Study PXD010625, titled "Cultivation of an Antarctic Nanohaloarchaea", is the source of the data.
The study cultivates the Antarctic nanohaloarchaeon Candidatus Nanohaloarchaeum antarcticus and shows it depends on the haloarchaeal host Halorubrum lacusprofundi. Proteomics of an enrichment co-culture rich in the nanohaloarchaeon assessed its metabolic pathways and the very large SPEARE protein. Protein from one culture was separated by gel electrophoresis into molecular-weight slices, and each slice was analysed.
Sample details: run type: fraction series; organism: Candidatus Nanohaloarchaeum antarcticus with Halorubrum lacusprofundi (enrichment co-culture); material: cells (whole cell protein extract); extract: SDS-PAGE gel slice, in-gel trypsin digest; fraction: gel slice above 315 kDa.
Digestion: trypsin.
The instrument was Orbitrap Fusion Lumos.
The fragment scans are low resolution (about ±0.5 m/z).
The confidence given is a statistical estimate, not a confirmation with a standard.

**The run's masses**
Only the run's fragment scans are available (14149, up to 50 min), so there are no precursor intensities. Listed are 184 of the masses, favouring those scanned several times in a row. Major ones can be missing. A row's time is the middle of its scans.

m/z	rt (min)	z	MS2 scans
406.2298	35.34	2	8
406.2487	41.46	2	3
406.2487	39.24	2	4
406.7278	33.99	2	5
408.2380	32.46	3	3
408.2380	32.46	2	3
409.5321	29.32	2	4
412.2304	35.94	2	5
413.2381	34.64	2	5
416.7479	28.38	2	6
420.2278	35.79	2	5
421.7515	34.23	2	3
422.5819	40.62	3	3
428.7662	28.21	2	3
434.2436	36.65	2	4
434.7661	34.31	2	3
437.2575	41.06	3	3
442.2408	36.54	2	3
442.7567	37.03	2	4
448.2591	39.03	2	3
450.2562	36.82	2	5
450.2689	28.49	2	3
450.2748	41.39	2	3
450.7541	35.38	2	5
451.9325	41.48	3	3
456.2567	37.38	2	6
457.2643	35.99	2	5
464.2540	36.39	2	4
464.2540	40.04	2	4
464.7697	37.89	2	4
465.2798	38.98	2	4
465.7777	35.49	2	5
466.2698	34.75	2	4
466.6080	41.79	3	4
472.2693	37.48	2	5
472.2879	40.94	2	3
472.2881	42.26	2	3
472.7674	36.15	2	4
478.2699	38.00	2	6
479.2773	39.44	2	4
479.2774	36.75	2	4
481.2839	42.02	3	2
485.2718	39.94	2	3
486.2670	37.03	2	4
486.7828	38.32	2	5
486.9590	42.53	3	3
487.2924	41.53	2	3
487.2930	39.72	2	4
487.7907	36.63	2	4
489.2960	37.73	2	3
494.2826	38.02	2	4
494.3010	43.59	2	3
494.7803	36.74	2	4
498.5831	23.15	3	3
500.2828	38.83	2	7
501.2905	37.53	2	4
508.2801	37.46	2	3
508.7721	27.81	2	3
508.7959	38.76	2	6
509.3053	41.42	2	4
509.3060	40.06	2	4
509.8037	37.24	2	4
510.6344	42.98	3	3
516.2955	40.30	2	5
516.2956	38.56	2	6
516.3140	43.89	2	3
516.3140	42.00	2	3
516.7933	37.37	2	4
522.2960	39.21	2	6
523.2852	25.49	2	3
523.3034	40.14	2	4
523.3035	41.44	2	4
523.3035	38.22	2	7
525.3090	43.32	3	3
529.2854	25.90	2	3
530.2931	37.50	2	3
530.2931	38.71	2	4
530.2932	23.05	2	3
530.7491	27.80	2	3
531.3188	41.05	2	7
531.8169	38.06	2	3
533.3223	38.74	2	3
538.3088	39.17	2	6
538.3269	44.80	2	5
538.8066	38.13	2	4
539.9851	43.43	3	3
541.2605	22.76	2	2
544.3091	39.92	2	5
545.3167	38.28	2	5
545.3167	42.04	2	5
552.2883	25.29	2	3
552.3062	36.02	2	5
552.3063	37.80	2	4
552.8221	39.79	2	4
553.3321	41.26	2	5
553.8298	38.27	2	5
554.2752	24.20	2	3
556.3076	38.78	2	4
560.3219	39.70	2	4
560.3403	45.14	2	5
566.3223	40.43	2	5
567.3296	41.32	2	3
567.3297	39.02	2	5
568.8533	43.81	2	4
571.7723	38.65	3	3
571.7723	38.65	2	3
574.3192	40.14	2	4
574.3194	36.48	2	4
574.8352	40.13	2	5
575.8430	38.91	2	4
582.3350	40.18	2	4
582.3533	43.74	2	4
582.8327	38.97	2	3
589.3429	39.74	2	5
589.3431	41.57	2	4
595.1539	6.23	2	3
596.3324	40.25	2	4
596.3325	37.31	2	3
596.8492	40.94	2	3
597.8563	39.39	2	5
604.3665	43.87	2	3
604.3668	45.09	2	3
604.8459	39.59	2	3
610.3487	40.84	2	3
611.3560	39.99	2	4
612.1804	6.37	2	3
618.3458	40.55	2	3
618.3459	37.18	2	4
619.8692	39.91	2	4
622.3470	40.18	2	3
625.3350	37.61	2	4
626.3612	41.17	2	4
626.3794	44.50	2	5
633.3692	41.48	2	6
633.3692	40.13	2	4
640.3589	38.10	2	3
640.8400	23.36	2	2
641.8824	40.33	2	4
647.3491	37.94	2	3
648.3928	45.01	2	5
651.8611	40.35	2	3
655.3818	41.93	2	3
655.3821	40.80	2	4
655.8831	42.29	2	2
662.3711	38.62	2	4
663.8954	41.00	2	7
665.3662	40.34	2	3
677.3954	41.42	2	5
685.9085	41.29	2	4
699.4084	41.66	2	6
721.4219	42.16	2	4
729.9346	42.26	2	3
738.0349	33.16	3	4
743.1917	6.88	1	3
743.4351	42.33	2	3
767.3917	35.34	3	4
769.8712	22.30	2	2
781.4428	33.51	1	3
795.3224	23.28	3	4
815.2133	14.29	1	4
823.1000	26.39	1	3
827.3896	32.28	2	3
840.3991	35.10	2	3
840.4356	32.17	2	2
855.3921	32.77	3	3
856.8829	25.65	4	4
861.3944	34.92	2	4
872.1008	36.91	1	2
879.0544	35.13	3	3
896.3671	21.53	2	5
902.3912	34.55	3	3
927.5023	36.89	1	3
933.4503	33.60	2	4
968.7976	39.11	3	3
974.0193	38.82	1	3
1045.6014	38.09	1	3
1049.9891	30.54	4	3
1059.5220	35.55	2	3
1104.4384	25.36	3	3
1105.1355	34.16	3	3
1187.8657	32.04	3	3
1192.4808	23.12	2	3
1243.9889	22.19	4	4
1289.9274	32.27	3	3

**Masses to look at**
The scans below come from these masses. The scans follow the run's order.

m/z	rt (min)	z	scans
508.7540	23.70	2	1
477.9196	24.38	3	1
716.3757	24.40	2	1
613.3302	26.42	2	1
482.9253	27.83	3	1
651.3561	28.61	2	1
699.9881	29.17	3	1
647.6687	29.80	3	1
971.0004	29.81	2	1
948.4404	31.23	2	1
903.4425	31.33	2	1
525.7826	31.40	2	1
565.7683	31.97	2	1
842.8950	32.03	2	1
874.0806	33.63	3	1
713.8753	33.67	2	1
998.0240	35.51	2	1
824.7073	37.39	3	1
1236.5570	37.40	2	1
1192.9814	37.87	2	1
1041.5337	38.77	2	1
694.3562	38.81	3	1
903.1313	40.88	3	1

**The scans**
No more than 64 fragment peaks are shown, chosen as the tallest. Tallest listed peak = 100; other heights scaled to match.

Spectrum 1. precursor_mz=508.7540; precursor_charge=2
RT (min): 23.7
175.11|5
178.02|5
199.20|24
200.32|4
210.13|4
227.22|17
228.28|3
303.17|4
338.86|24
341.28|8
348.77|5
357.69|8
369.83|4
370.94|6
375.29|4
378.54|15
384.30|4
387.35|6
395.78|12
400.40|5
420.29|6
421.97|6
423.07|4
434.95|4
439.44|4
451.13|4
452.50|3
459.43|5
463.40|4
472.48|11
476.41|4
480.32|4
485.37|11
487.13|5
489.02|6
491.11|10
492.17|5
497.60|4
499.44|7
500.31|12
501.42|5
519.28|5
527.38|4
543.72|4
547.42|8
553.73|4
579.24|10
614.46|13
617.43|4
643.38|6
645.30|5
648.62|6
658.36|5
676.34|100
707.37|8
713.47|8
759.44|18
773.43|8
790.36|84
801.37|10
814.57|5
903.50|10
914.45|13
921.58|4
Plausible peptides:
#1 LLNPSDSDR (confidence 0.99)
Ions assigned: 175.11 is y1; 199.20 is a2; 227.22 is b2; 338.86 is y6²⁺; 341.28 is b3; 395.78 is y7²⁺; 420.29 is b4-H2O; 579.24 is y5; 658.36 is y6-H2O; 676.34 is y6; 773.43 is y7-NH3; 790.36 is y7; 903.50 is y8

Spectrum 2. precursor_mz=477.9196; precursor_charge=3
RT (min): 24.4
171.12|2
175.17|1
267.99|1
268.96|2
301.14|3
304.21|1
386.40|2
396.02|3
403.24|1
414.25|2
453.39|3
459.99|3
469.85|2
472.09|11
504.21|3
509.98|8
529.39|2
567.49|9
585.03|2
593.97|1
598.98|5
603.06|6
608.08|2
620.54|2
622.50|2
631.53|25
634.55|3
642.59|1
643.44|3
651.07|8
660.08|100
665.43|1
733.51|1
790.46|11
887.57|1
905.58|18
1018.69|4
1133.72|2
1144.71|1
Plausible peptides:
#1 IGGADLDGTKTVER (confidence 0.99)
Ions assigned: 396.02 is y7²⁺; 414.25 is b5; 453.39 is y8²⁺; 472.09 is parent-H2O³⁺; 504.21 is y4; 509.98 is y9²⁺; 567.49 is y10²⁺; 603.06 is y11²⁺; 631.53 is y12²⁺; 651.07 is y13-H2O²⁺; 660.08 is y13²⁺; 790.46 is y7; 905.58 is y8; 1018.69 is y9; 1133.72 is y10

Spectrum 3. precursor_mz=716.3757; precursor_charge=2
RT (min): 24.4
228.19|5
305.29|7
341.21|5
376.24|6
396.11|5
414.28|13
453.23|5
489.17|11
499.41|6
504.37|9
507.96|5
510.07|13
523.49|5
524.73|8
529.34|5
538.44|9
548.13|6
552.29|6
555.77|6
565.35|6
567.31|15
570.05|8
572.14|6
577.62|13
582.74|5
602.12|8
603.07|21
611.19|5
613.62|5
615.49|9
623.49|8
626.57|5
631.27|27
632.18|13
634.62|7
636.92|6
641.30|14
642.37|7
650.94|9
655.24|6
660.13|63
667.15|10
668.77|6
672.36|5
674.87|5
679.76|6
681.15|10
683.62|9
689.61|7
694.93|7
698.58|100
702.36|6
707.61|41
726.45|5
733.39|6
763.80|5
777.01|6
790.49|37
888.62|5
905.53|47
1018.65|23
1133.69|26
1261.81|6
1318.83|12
Same neutral mass as scan 2, in a different charge state and at about the same time. Shared peaks include scan 2's y8, y9, y9²⁺, y10, y10²⁺, y11²⁺, y12²⁺ and y13²⁺.
Plausible peptides:
#1 IGGADLDGTKTVER (confidence 0.99)
Ions assigned: 228.19 is b3; 414.28 is b5; 499.41 is a6; 504.37 is y4; 510.07 is y9²⁺; 567.31 is y10²⁺; 603.07 is y11²⁺; 615.49 is y5-NH3; 631.27 is y12²⁺; 642.37 is b7; 650.94 is y13-H2O²⁺; 660.13 is y13²⁺; 707.61 is parent-H2O²⁺; 733.39 is y6; 790.49 is y7; 888.62 is y8-NH3; 905.53 is y8; 1018.65 is y9; 1133.69 is y10; 1261.81 is y12; 1318.83 is y13

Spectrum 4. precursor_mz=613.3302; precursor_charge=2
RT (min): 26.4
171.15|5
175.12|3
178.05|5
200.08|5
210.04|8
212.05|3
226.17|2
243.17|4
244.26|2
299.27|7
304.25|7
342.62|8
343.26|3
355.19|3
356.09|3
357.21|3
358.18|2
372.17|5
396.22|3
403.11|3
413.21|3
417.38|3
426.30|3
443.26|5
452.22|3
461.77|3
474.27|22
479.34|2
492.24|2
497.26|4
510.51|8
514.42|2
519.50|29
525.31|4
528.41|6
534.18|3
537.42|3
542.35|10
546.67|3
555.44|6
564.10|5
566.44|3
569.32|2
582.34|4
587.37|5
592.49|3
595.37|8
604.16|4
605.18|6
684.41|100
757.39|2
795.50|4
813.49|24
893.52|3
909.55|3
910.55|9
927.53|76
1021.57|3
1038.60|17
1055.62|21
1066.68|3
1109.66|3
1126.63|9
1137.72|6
Plausible peptides:
#1 VAQNEPIGIER (confidence 0.99)
Ions assigned: 171.15 is b2; 175.12 is y1; 299.27 is b3; 304.25 is y2; 342.62 is y6²⁺; 396.22 is b4-NH3; 413.21 is b4; 417.38 is y3; 474.27 is y4; 519.50 is y9-H2O²⁺; 525.31 is b5-NH3; 528.41 is y9²⁺; 542.35 is b5; 569.32 is y5-H2O; 587.37 is y5; 684.41 is y6; 795.50 is y7-H2O; 813.49 is y7; 909.55 is y8-H2O; 910.55 is y8-NH3; 927.53 is y8; 1038.60 is y9-NH3; 1055.62 is y9; 1109.66 is y10-NH3; 1126.63 is y10

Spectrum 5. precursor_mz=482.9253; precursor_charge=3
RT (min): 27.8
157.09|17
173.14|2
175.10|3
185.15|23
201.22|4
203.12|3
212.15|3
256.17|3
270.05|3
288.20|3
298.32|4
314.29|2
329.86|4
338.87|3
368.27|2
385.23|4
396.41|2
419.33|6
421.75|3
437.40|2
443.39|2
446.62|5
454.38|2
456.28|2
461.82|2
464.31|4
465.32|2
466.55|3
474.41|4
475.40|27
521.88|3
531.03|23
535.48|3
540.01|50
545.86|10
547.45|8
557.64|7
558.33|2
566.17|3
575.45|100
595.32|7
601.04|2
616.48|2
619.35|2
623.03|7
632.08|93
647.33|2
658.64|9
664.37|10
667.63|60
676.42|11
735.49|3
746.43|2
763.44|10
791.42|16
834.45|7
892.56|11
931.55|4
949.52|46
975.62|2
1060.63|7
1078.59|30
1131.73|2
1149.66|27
Plausible peptides:
#1 IALAEGTDEKMIR (confidence 0.99)
Ions assigned: 157.09 is y1-H2O or a2; 175.10 is y1; 185.15 is b2; 288.20 is y2; 298.32 is b3; 338.87 is y5²⁺; 419.33 is y3; 475.40 is y8²⁺; 531.03 is y9-H2O²⁺; 540.01 is y9²⁺; 547.45 is y4; 575.45 is y10²⁺; 632.08 is y11²⁺; 658.64 is y12-H2O²⁺; 667.63 is y12²⁺; 676.42 is y5; 791.42 is y6; 892.56 is y7; 931.55 is y8-H2O; 949.52 is y8; 1078.59 is y9; 1149.66 is y10

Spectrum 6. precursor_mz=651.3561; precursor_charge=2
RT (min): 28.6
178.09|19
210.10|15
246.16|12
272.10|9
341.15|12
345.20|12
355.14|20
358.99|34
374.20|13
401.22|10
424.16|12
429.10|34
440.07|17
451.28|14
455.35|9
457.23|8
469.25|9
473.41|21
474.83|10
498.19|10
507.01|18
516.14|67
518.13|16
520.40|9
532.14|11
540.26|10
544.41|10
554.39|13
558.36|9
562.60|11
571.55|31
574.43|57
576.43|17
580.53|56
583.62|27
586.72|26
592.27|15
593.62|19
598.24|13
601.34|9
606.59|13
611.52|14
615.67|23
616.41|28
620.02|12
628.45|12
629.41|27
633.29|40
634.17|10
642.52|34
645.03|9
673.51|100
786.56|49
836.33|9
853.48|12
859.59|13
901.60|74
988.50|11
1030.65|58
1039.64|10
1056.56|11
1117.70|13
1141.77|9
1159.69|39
Plausible peptides:
#1 AAEEDIVTKVAR (confidence 0.99)
Ions assigned: 246.16 is y2; 272.10 is b3; 345.20 is y3; 401.22 is b4; 451.28 is y8²⁺; 455.35 is y4-H2O; 473.41 is y4; 498.19 is b5-H2O; 516.14 is b5 or y9²⁺; 571.55 is y10-H2O²⁺; 574.43 is y5; 580.53 is y10²⁺; 601.34 is a6; 629.41 is b6; 642.52 is parent-H2O²⁺; 673.51 is y6; 786.56 is y7; 901.60 is y8; 1030.65 is y9; 1039.64 is b10-NH3; 1056.56 is b10; 1159.69 is y10

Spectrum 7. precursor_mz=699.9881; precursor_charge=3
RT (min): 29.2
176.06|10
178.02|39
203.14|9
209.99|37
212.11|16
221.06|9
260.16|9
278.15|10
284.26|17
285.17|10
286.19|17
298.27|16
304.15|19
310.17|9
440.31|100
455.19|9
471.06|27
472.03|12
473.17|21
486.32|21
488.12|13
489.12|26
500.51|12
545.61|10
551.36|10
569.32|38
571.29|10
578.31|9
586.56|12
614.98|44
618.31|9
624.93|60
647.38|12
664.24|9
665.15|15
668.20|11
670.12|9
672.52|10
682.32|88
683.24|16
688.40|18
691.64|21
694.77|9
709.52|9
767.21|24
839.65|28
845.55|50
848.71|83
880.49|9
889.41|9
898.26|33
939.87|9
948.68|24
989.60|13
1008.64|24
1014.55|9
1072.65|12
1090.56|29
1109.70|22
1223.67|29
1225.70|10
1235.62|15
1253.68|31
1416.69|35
Plausible peptides:
#1 SDTVYDGHNTYYLEPAPR (confidence 0.99)
Ions assigned: 203.14 is b2; 286.19 is b3-H2O; 304.15 is b3; 440.31 is y4; 486.32 is b9-H2O²⁺; 551.36 is y5-H2O; 569.32 is y5; 618.31 is b11-H2O²⁺; 682.32 is y6; 683.24 is y6 iso1; 709.52 is y12²⁺; 767.21 is y13²⁺; 839.65 is y14-H2O²⁺; 845.55 is y7; 848.71 is y14²⁺; 898.26 is y15²⁺; 948.68 is y16²⁺; 989.60 is b9; 1008.64 is y8; 1090.56 is b10; 1109.70 is y9; 1223.67 is y10; 1235.62 is b11-H2O; 1253.68 is b11; 1416.69 is b12

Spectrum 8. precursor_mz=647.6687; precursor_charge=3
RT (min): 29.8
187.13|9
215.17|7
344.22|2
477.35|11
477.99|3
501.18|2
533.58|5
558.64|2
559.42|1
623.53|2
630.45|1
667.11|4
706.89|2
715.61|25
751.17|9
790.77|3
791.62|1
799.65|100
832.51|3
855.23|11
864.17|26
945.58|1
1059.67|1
Plausible peptides:
#1 TLEPAPSEEEAERITLR (confidence 0.90)
Ions assigned: 187.13 is a2; 215.17 is b2; 344.22 is b3; 477.35 is y12³⁺; 477.99 is b9²⁺; 501.18 is y13³⁺; 667.11 is y11²⁺; 715.61 is y12²⁺; 751.17 is y13²⁺; 799.65 is y14²⁺; 855.23 is y15-H2O²⁺ or y15-NH3²⁺; 864.17 is y15²⁺

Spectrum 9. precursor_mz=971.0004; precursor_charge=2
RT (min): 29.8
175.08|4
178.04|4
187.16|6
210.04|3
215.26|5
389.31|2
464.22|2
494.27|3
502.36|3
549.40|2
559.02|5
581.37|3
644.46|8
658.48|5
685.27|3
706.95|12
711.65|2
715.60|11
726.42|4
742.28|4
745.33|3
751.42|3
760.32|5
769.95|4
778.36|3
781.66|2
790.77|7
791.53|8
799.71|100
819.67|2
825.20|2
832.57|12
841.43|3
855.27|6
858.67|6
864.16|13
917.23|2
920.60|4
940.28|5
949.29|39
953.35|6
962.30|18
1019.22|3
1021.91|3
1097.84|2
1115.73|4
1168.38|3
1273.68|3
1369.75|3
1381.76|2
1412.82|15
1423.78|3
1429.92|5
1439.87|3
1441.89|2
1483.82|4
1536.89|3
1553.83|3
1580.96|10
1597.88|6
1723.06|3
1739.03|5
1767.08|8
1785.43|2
The same neutral mass as scan 8, at another charge and at about the same time. Shared peaks include scan 8's b2, y12²⁺, y14²⁺ and y15²⁺.
Plausible peptides:
#1 TLEPAPSEEEAERITLR (confidence 0.99)
Ions assigned: 175.08 is y1; 187.16 is a2; 215.26 is b2; 389.31 is y3; 502.36 is y4; 559.02 is y9²⁺; 581.37 is a6; 658.48 is y5; 715.60 is y12²⁺; 799.71 is y14²⁺; 858.67 is y7; 864.16 is y15²⁺; 920.60 is y16²⁺; 962.30 is parent-H2O²⁺; 1412.82 is y12-NH3; 1429.92 is y12; 1439.87 is b13; 1483.82 is y13-NH3; 1580.96 is y14-NH3; 1597.88 is y14; 1739.03 is a16; 1767.08 is b16

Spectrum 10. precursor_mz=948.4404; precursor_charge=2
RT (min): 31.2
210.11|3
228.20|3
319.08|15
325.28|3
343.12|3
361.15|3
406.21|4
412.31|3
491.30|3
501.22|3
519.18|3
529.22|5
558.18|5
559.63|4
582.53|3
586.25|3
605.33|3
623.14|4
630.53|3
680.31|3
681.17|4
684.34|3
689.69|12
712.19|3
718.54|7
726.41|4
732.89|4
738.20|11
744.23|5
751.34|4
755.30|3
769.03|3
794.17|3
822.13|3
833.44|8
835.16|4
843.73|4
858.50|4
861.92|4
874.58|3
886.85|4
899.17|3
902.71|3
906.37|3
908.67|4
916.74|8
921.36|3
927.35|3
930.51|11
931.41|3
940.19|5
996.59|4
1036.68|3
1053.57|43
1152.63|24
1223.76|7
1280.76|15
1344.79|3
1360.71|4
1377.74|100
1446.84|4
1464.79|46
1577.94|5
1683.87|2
Plausible peptides:
#1 TGC[Carbamidomethyl]ISPGAVGYDINC[Carbamidomethyl]GVR (confidence 0.99)
Ions assigned: 319.08 is b3; 501.22 is b5-H2O; 519.18 is b5; 605.33 is y5; 689.69 is y13²⁺; 718.54 is y6; 726.41 is b8-H2O; 744.23 is b8; 833.44 is y7; 996.59 is y8; 1036.68 is y9-NH3; 1053.57 is y9; 1152.63 is y10; 1223.76 is y11; 1280.76 is y12; 1360.71 is y13-NH3; 1377.74 is y13; 1446.84 is y14-H2O; 1464.79 is y14; 1577.94 is y15

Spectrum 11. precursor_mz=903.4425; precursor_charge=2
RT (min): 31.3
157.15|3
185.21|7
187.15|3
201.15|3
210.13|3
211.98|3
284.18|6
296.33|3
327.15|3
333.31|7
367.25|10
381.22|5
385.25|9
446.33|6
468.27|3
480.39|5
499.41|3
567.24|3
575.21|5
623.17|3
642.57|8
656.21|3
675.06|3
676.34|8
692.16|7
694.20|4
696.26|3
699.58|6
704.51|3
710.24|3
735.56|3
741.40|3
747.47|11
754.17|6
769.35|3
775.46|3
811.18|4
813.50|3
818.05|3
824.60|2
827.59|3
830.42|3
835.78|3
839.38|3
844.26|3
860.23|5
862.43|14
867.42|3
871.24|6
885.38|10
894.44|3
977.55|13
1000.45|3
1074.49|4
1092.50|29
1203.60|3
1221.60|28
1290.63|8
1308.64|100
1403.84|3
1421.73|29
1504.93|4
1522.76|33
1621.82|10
Plausible peptides:
#1 AIVTLSEDDDATEIASR (confidence 0.99)
Ions assigned: 185.21 is b2; 284.18 is b3; 333.31 is y3; 367.25 is b4-H2O; 385.25 is b4; 446.33 is y4; 480.39 is b5-H2O; 676.34 is y6; 747.47 is y7; 862.43 is y8; 977.55 is y9; 1074.49 is y10-H2O; 1092.50 is y10; 1221.60 is y11; 1290.63 is y12-H2O; 1308.64 is y12; 1403.84 is y13-H2O; 1421.73 is y13; 1522.76 is y14; 1621.82 is y15

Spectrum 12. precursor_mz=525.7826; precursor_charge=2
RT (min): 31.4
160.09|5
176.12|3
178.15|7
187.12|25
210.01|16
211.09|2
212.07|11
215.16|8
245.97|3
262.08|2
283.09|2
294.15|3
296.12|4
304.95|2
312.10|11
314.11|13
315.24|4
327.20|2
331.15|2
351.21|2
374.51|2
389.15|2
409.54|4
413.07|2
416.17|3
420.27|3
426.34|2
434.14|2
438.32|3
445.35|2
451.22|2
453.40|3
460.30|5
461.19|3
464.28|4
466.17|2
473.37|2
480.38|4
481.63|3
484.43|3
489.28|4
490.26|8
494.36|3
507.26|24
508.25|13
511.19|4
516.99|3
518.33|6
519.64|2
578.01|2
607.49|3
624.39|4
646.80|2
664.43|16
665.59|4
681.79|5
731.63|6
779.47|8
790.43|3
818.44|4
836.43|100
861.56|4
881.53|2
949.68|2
Plausible peptides:
#1 TLGDGFTIAR (confidence 0.99)
Ions assigned: 187.12 is a2; 215.16 is b2; 460.30 is y4; 664.43 is y6; 665.59 is y6 iso1; 779.47 is y7; 818.44 is y8-H2O; 836.43 is y8

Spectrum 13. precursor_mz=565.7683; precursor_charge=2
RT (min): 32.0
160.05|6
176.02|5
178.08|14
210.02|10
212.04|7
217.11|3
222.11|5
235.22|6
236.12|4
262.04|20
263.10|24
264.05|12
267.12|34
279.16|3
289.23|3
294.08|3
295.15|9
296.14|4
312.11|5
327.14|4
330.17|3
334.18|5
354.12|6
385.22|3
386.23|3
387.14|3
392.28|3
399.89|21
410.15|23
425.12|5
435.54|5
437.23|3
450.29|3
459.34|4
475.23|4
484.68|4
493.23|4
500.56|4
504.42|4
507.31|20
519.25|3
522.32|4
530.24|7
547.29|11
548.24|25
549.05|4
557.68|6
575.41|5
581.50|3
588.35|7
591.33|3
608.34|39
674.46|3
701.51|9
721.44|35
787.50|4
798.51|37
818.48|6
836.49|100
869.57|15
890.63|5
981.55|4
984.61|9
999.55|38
Plausible peptides:
#1 MYDLTGFQR (confidence 0.99)
Ions assigned: 267.12 is a2; 295.15 is b2; 392.28 is b3-H2O; 410.15 is b3; 450.29 is y3; 507.31 is y4; 591.33 is y5-NH3; 608.34 is y5; 721.44 is y6; 818.48 is y7-H2O; 836.49 is y7; 981.55 is y8-H2O; 999.55 is y8

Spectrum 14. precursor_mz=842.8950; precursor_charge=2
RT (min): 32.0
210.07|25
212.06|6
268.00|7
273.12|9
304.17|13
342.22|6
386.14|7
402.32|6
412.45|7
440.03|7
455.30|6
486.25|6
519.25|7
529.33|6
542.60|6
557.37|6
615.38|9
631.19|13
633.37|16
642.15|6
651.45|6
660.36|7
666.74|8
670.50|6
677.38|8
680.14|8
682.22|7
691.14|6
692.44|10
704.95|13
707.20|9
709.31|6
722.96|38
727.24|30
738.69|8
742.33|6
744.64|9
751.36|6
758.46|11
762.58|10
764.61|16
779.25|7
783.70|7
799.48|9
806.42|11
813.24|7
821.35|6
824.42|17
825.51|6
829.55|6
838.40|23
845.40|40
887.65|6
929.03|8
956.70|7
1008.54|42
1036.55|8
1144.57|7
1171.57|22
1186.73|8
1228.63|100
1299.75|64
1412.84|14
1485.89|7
Plausible peptides:
#1 GSQLAGYYPDLTDER (confidence 0.99)
Ions assigned: 273.12 is b3; 304.17 is y2; 386.14 is b4; 486.25 is a6; 615.38 is y5-H2O; 633.37 is y5; 660.36 is b7-NH3; 677.38 is b7; 707.20 is y12²⁺; 845.40 is y7; 1008.54 is y8; 1171.57 is y9; 1228.63 is y10; 1299.75 is y11; 1412.84 is y12

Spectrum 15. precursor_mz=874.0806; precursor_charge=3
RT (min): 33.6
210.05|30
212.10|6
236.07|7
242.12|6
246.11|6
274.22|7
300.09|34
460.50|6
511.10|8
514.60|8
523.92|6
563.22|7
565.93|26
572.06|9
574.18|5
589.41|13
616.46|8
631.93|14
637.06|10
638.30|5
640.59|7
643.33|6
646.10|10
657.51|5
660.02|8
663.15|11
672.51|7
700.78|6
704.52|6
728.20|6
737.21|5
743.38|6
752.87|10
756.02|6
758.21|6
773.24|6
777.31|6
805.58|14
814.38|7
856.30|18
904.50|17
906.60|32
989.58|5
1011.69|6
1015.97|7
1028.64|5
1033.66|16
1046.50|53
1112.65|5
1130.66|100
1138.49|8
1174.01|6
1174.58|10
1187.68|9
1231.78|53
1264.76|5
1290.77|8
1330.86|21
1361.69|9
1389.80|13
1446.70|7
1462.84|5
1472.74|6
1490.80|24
Plausible peptides:
#1 SWAGSDRDGNPFVTPEVTDETLAR (confidence 0.99)
Ions assigned: 274.22 is b2; 460.50 is y4; 523.92 is b10²⁺; 565.93 is y10²⁺; 589.41 is y5; 616.46 is y11²⁺; 637.06 is b12-H2O²⁺; 646.10 is b12²⁺; 704.52 is y6; 743.38 is b7-NH3; 805.58 is y7; 904.50 is a9 or y8; 1028.64 is b10-H2O; 1033.66 is y9; 1046.50 is b10; 1112.65 is y10-H2O; 1130.66 is y10; 1138.49 is y21²⁺; 1231.78 is y11; 1290.77 is b12; 1330.86 is y12; 1389.80 is b13; 1472.74 is b14-H2O; 1490.80 is b14

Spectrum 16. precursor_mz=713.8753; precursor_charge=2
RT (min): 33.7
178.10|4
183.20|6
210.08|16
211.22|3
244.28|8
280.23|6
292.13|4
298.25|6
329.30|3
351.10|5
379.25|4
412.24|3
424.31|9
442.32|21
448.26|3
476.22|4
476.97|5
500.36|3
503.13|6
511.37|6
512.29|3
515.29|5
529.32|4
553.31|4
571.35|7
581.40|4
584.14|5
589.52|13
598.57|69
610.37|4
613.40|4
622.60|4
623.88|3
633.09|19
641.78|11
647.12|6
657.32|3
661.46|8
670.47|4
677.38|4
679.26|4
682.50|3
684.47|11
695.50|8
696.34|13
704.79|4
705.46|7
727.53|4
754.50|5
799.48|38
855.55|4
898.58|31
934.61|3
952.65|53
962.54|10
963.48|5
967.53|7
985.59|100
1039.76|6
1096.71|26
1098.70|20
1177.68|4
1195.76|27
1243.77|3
Plausible peptides:
#1 SGSPLSVDLEPTPK (confidence 0.99)
Ions assigned: 244.28 is y2; 329.30 is b4; 424.31 is b5-H2O or y4-H2O; 442.32 is b5 or y4; 511.37 is b6-H2O; 529.32 is b6; 553.31 is y5-H2O; 571.35 is y5; 589.52 is y11-H2O²⁺; 598.57 is y11²⁺; 610.37 is b7-H2O; 633.09 is y12-H2O²⁺; 641.78 is y12²⁺; 661.46 is y13-H2O²⁺; 670.47 is y13²⁺; 684.47 is y6; 799.48 is y7; 898.58 is y8; 985.59 is y9; 1098.70 is y10; 1177.68 is y11-H2O; 1195.76 is y11

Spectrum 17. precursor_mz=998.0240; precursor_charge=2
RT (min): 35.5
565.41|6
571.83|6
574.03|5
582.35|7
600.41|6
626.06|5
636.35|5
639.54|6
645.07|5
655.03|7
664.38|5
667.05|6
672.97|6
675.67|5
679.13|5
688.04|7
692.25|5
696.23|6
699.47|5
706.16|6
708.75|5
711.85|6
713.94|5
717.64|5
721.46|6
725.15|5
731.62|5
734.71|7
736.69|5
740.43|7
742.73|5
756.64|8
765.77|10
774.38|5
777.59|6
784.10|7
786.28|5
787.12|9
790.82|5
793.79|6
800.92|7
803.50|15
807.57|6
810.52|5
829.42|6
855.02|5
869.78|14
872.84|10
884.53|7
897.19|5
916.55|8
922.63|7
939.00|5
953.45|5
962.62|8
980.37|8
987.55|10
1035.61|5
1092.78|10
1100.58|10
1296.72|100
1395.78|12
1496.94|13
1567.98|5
Plausible peptides:
#1 LVTNATVPVIALPRDDDGE (confidence 0.98)
Ions assigned: 582.35 is b6-H2O; 600.41 is b6; 699.47 is b7; 803.50 is y7; 916.55 is y8; 987.55 is y9; 1100.58 is y10; 1296.72 is y12; 1395.78 is y13; 1496.94 is y14; 1567.98 is y15

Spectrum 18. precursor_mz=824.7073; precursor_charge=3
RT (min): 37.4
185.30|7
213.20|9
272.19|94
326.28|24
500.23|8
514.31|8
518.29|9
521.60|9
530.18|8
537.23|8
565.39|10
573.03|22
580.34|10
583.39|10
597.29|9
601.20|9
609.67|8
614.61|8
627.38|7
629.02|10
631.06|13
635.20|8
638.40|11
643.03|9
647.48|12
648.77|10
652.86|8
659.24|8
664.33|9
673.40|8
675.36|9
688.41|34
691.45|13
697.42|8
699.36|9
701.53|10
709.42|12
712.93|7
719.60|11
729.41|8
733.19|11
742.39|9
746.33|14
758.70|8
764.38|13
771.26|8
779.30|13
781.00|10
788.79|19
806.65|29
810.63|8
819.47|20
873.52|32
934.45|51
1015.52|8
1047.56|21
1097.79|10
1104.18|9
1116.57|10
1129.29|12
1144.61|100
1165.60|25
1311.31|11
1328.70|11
Plausible peptides:
#1 VITADTYNDDGYPIDMGLMDPR (confidence 0.99)
Ions assigned: 185.30 is a2; 213.20 is b2; 272.19 is y2; 518.29 is y4; 573.03 is y10²⁺; 583.39 is b6-H2O or b11²⁺; 688.41 is y6; 746.33 is b7-H2O; 764.38 is b7; 819.47 is y7; 934.45 is y8; 1047.56 is y9; 1144.61 is y10; 1165.60 is b11; 1328.70 is b12

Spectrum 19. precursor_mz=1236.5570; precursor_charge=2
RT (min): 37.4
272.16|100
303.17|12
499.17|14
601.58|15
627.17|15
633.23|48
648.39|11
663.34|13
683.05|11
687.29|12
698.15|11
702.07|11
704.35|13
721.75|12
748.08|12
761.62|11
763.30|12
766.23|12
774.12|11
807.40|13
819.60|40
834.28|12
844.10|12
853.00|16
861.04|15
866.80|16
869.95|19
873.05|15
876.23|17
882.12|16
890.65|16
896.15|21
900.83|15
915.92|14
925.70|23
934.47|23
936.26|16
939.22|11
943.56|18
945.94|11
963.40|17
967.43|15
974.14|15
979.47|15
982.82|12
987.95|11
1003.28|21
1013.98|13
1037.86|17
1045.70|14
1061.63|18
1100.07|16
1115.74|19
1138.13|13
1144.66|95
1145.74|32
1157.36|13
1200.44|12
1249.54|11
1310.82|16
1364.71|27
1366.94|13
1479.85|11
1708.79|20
The same neutral mass as scan 18, in a different charge state and at about the same time. The peaks in common include that scan's y2, y7, y8 and y10.
Plausible peptides:
#1 VITADTYNDDGYPIDMGLMDPR (confidence 0.90)
Ions assigned: 272.16 is y2; 683.05 is y12²⁺; 819.60 is y7; 934.47 is y8; 1144.66 is y10; 1145.74 is y10 iso1; 1364.71 is y12; 1479.85 is y13; 1708.79 is y15

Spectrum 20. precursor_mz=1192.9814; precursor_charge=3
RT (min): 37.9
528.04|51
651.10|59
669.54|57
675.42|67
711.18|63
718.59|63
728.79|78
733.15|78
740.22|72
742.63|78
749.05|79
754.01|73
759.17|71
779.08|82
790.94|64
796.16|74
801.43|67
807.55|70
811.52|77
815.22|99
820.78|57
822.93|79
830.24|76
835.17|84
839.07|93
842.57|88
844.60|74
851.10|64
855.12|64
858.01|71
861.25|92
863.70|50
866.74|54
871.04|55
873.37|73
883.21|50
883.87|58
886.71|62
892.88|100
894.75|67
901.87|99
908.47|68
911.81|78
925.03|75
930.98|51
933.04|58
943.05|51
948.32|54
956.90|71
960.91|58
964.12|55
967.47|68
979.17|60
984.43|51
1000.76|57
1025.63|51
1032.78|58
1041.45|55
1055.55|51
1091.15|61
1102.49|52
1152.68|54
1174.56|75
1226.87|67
Plausible peptides: unassigned

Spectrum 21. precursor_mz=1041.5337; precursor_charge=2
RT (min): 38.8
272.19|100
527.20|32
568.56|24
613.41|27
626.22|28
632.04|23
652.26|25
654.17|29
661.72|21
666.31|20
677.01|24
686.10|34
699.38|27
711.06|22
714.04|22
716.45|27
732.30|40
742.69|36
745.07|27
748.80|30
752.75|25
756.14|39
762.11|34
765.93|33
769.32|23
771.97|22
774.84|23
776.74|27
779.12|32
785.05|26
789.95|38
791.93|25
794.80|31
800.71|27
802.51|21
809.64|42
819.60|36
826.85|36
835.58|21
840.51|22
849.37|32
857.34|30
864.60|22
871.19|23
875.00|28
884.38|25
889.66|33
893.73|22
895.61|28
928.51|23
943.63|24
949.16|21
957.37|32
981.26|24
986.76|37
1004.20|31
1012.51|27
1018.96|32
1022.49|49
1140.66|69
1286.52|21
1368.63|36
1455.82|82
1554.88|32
Plausible peptides:
#1 ALVDQVSDITGYSFVVDPR via the M+1 peak (confidence 0.90)
Ions assigned: 272.19 is y2; 527.20 is b5; 626.22 is b6; 732.30 is y6; 802.51 is y7-NH3; 819.60 is y7; 949.16 is y17²⁺; 1140.66 is y10; 1368.63 is y12; 1455.82 is y13; 1554.88 is y14

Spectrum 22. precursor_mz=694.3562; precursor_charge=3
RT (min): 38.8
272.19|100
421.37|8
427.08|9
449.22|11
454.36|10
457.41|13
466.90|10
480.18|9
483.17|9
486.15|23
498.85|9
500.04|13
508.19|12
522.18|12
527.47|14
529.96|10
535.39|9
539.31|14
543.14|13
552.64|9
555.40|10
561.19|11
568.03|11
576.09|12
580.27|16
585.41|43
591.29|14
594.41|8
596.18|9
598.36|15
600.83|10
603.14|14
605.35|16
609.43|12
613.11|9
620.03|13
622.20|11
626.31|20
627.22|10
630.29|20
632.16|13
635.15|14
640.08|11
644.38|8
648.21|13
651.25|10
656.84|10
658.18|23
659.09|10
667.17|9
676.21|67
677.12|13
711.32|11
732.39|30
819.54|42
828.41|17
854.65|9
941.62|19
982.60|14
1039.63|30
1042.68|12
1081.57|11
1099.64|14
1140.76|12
Plausible peptides:
#1 ALVDQVSDITGYSFVVDPR (confidence 0.99)
Ions assigned: 272.19 is y2; 486.15 is y4; 522.18 is b10²⁺; 527.47 is b5; 585.41 is y5; 609.43 is b6-NH3; 626.31 is b6; 627.22 is b6 iso1; 632.16 is b12²⁺; 732.39 is y6; 819.54 is y7; 828.41 is b8; 941.62 is b9; 982.60 is y8; 1039.63 is y9; 1042.68 is b10; 1099.64 is b11; 1140.76 is y10

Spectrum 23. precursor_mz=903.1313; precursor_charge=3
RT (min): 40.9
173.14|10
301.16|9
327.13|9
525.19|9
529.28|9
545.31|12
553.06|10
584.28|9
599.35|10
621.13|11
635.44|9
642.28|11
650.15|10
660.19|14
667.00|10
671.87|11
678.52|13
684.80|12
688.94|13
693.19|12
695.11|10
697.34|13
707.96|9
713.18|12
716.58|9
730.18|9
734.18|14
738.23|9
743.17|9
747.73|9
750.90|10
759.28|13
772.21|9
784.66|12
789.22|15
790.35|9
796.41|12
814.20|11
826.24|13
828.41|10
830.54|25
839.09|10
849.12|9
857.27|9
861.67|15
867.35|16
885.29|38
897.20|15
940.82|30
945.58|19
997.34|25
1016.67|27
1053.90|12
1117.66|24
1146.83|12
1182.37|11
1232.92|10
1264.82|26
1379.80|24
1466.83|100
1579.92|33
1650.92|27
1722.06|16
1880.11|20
Plausible peptides:
#1 TAATADALISAAAISDFTADAVDEKIR (confidence 0.99)
Ions assigned: 173.14 is b2; 545.31 is y4 or y15-H2O³⁺; 584.28 is b7-H2O; 734.18 is y13²⁺; 826.24 is y15²⁺; 828.41 is b9; 830.54 is y7; 861.67 is y16²⁺; 940.82 is y18²⁺; 945.58 is y8; 997.34 is y19²⁺; 1016.67 is y9; 1053.90 is y20²⁺; 1117.66 is y10; 1146.83 is y22²⁺ or b24²⁺; 1182.37 is y23²⁺; 1232.92 is y24²⁺; 1264.82 is y11; 1379.80 is y12; 1466.83 is y13; 1579.92 is y14; 1650.92 is y15; 1722.06 is y16; 1880.11 is y18

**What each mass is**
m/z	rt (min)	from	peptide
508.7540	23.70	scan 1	LLNPSDSDR
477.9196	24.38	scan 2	IGGADLDGTKTVER
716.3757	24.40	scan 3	IGGADLDGTKTVER
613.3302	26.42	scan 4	VAQNEPIGIER
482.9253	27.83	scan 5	IALAEGTDEKMIR
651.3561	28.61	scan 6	AAEEDIVTKVAR
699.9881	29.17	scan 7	SDTVYDGHNTYYLEPAPR
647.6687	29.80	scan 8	TLEPAPSEEEAERITLR
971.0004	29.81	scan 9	TLEPAPSEEEAERITLR
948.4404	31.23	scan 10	TGC[Carbamidomethyl]ISPGAVGYDINC[Carbamidomethyl]GVR
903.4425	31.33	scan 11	AIVTLSEDDDATEIASR
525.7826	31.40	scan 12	TLGDGFTIAR
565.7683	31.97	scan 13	MYDLTGFQR
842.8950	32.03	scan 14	GSQLAGYYPDLTDER
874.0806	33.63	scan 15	SWAGSDRDGNPFVTPEVTDETLAR
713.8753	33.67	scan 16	SGSPLSVDLEPTPK
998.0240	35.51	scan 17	LVTNATVPVIALPRDDDGE
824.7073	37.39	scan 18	VITADTYNDDGYPIDMGLMDPR
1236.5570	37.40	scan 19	VITADTYNDDGYPIDMGLMDPR
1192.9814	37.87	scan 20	no label
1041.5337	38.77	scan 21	ALVDQVSDITGYSFVVDPR via the M+1 peak
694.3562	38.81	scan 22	ALVDQVSDITGYSFVVDPR
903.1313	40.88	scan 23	TAATADALISAAAISDFTADAVDEKIR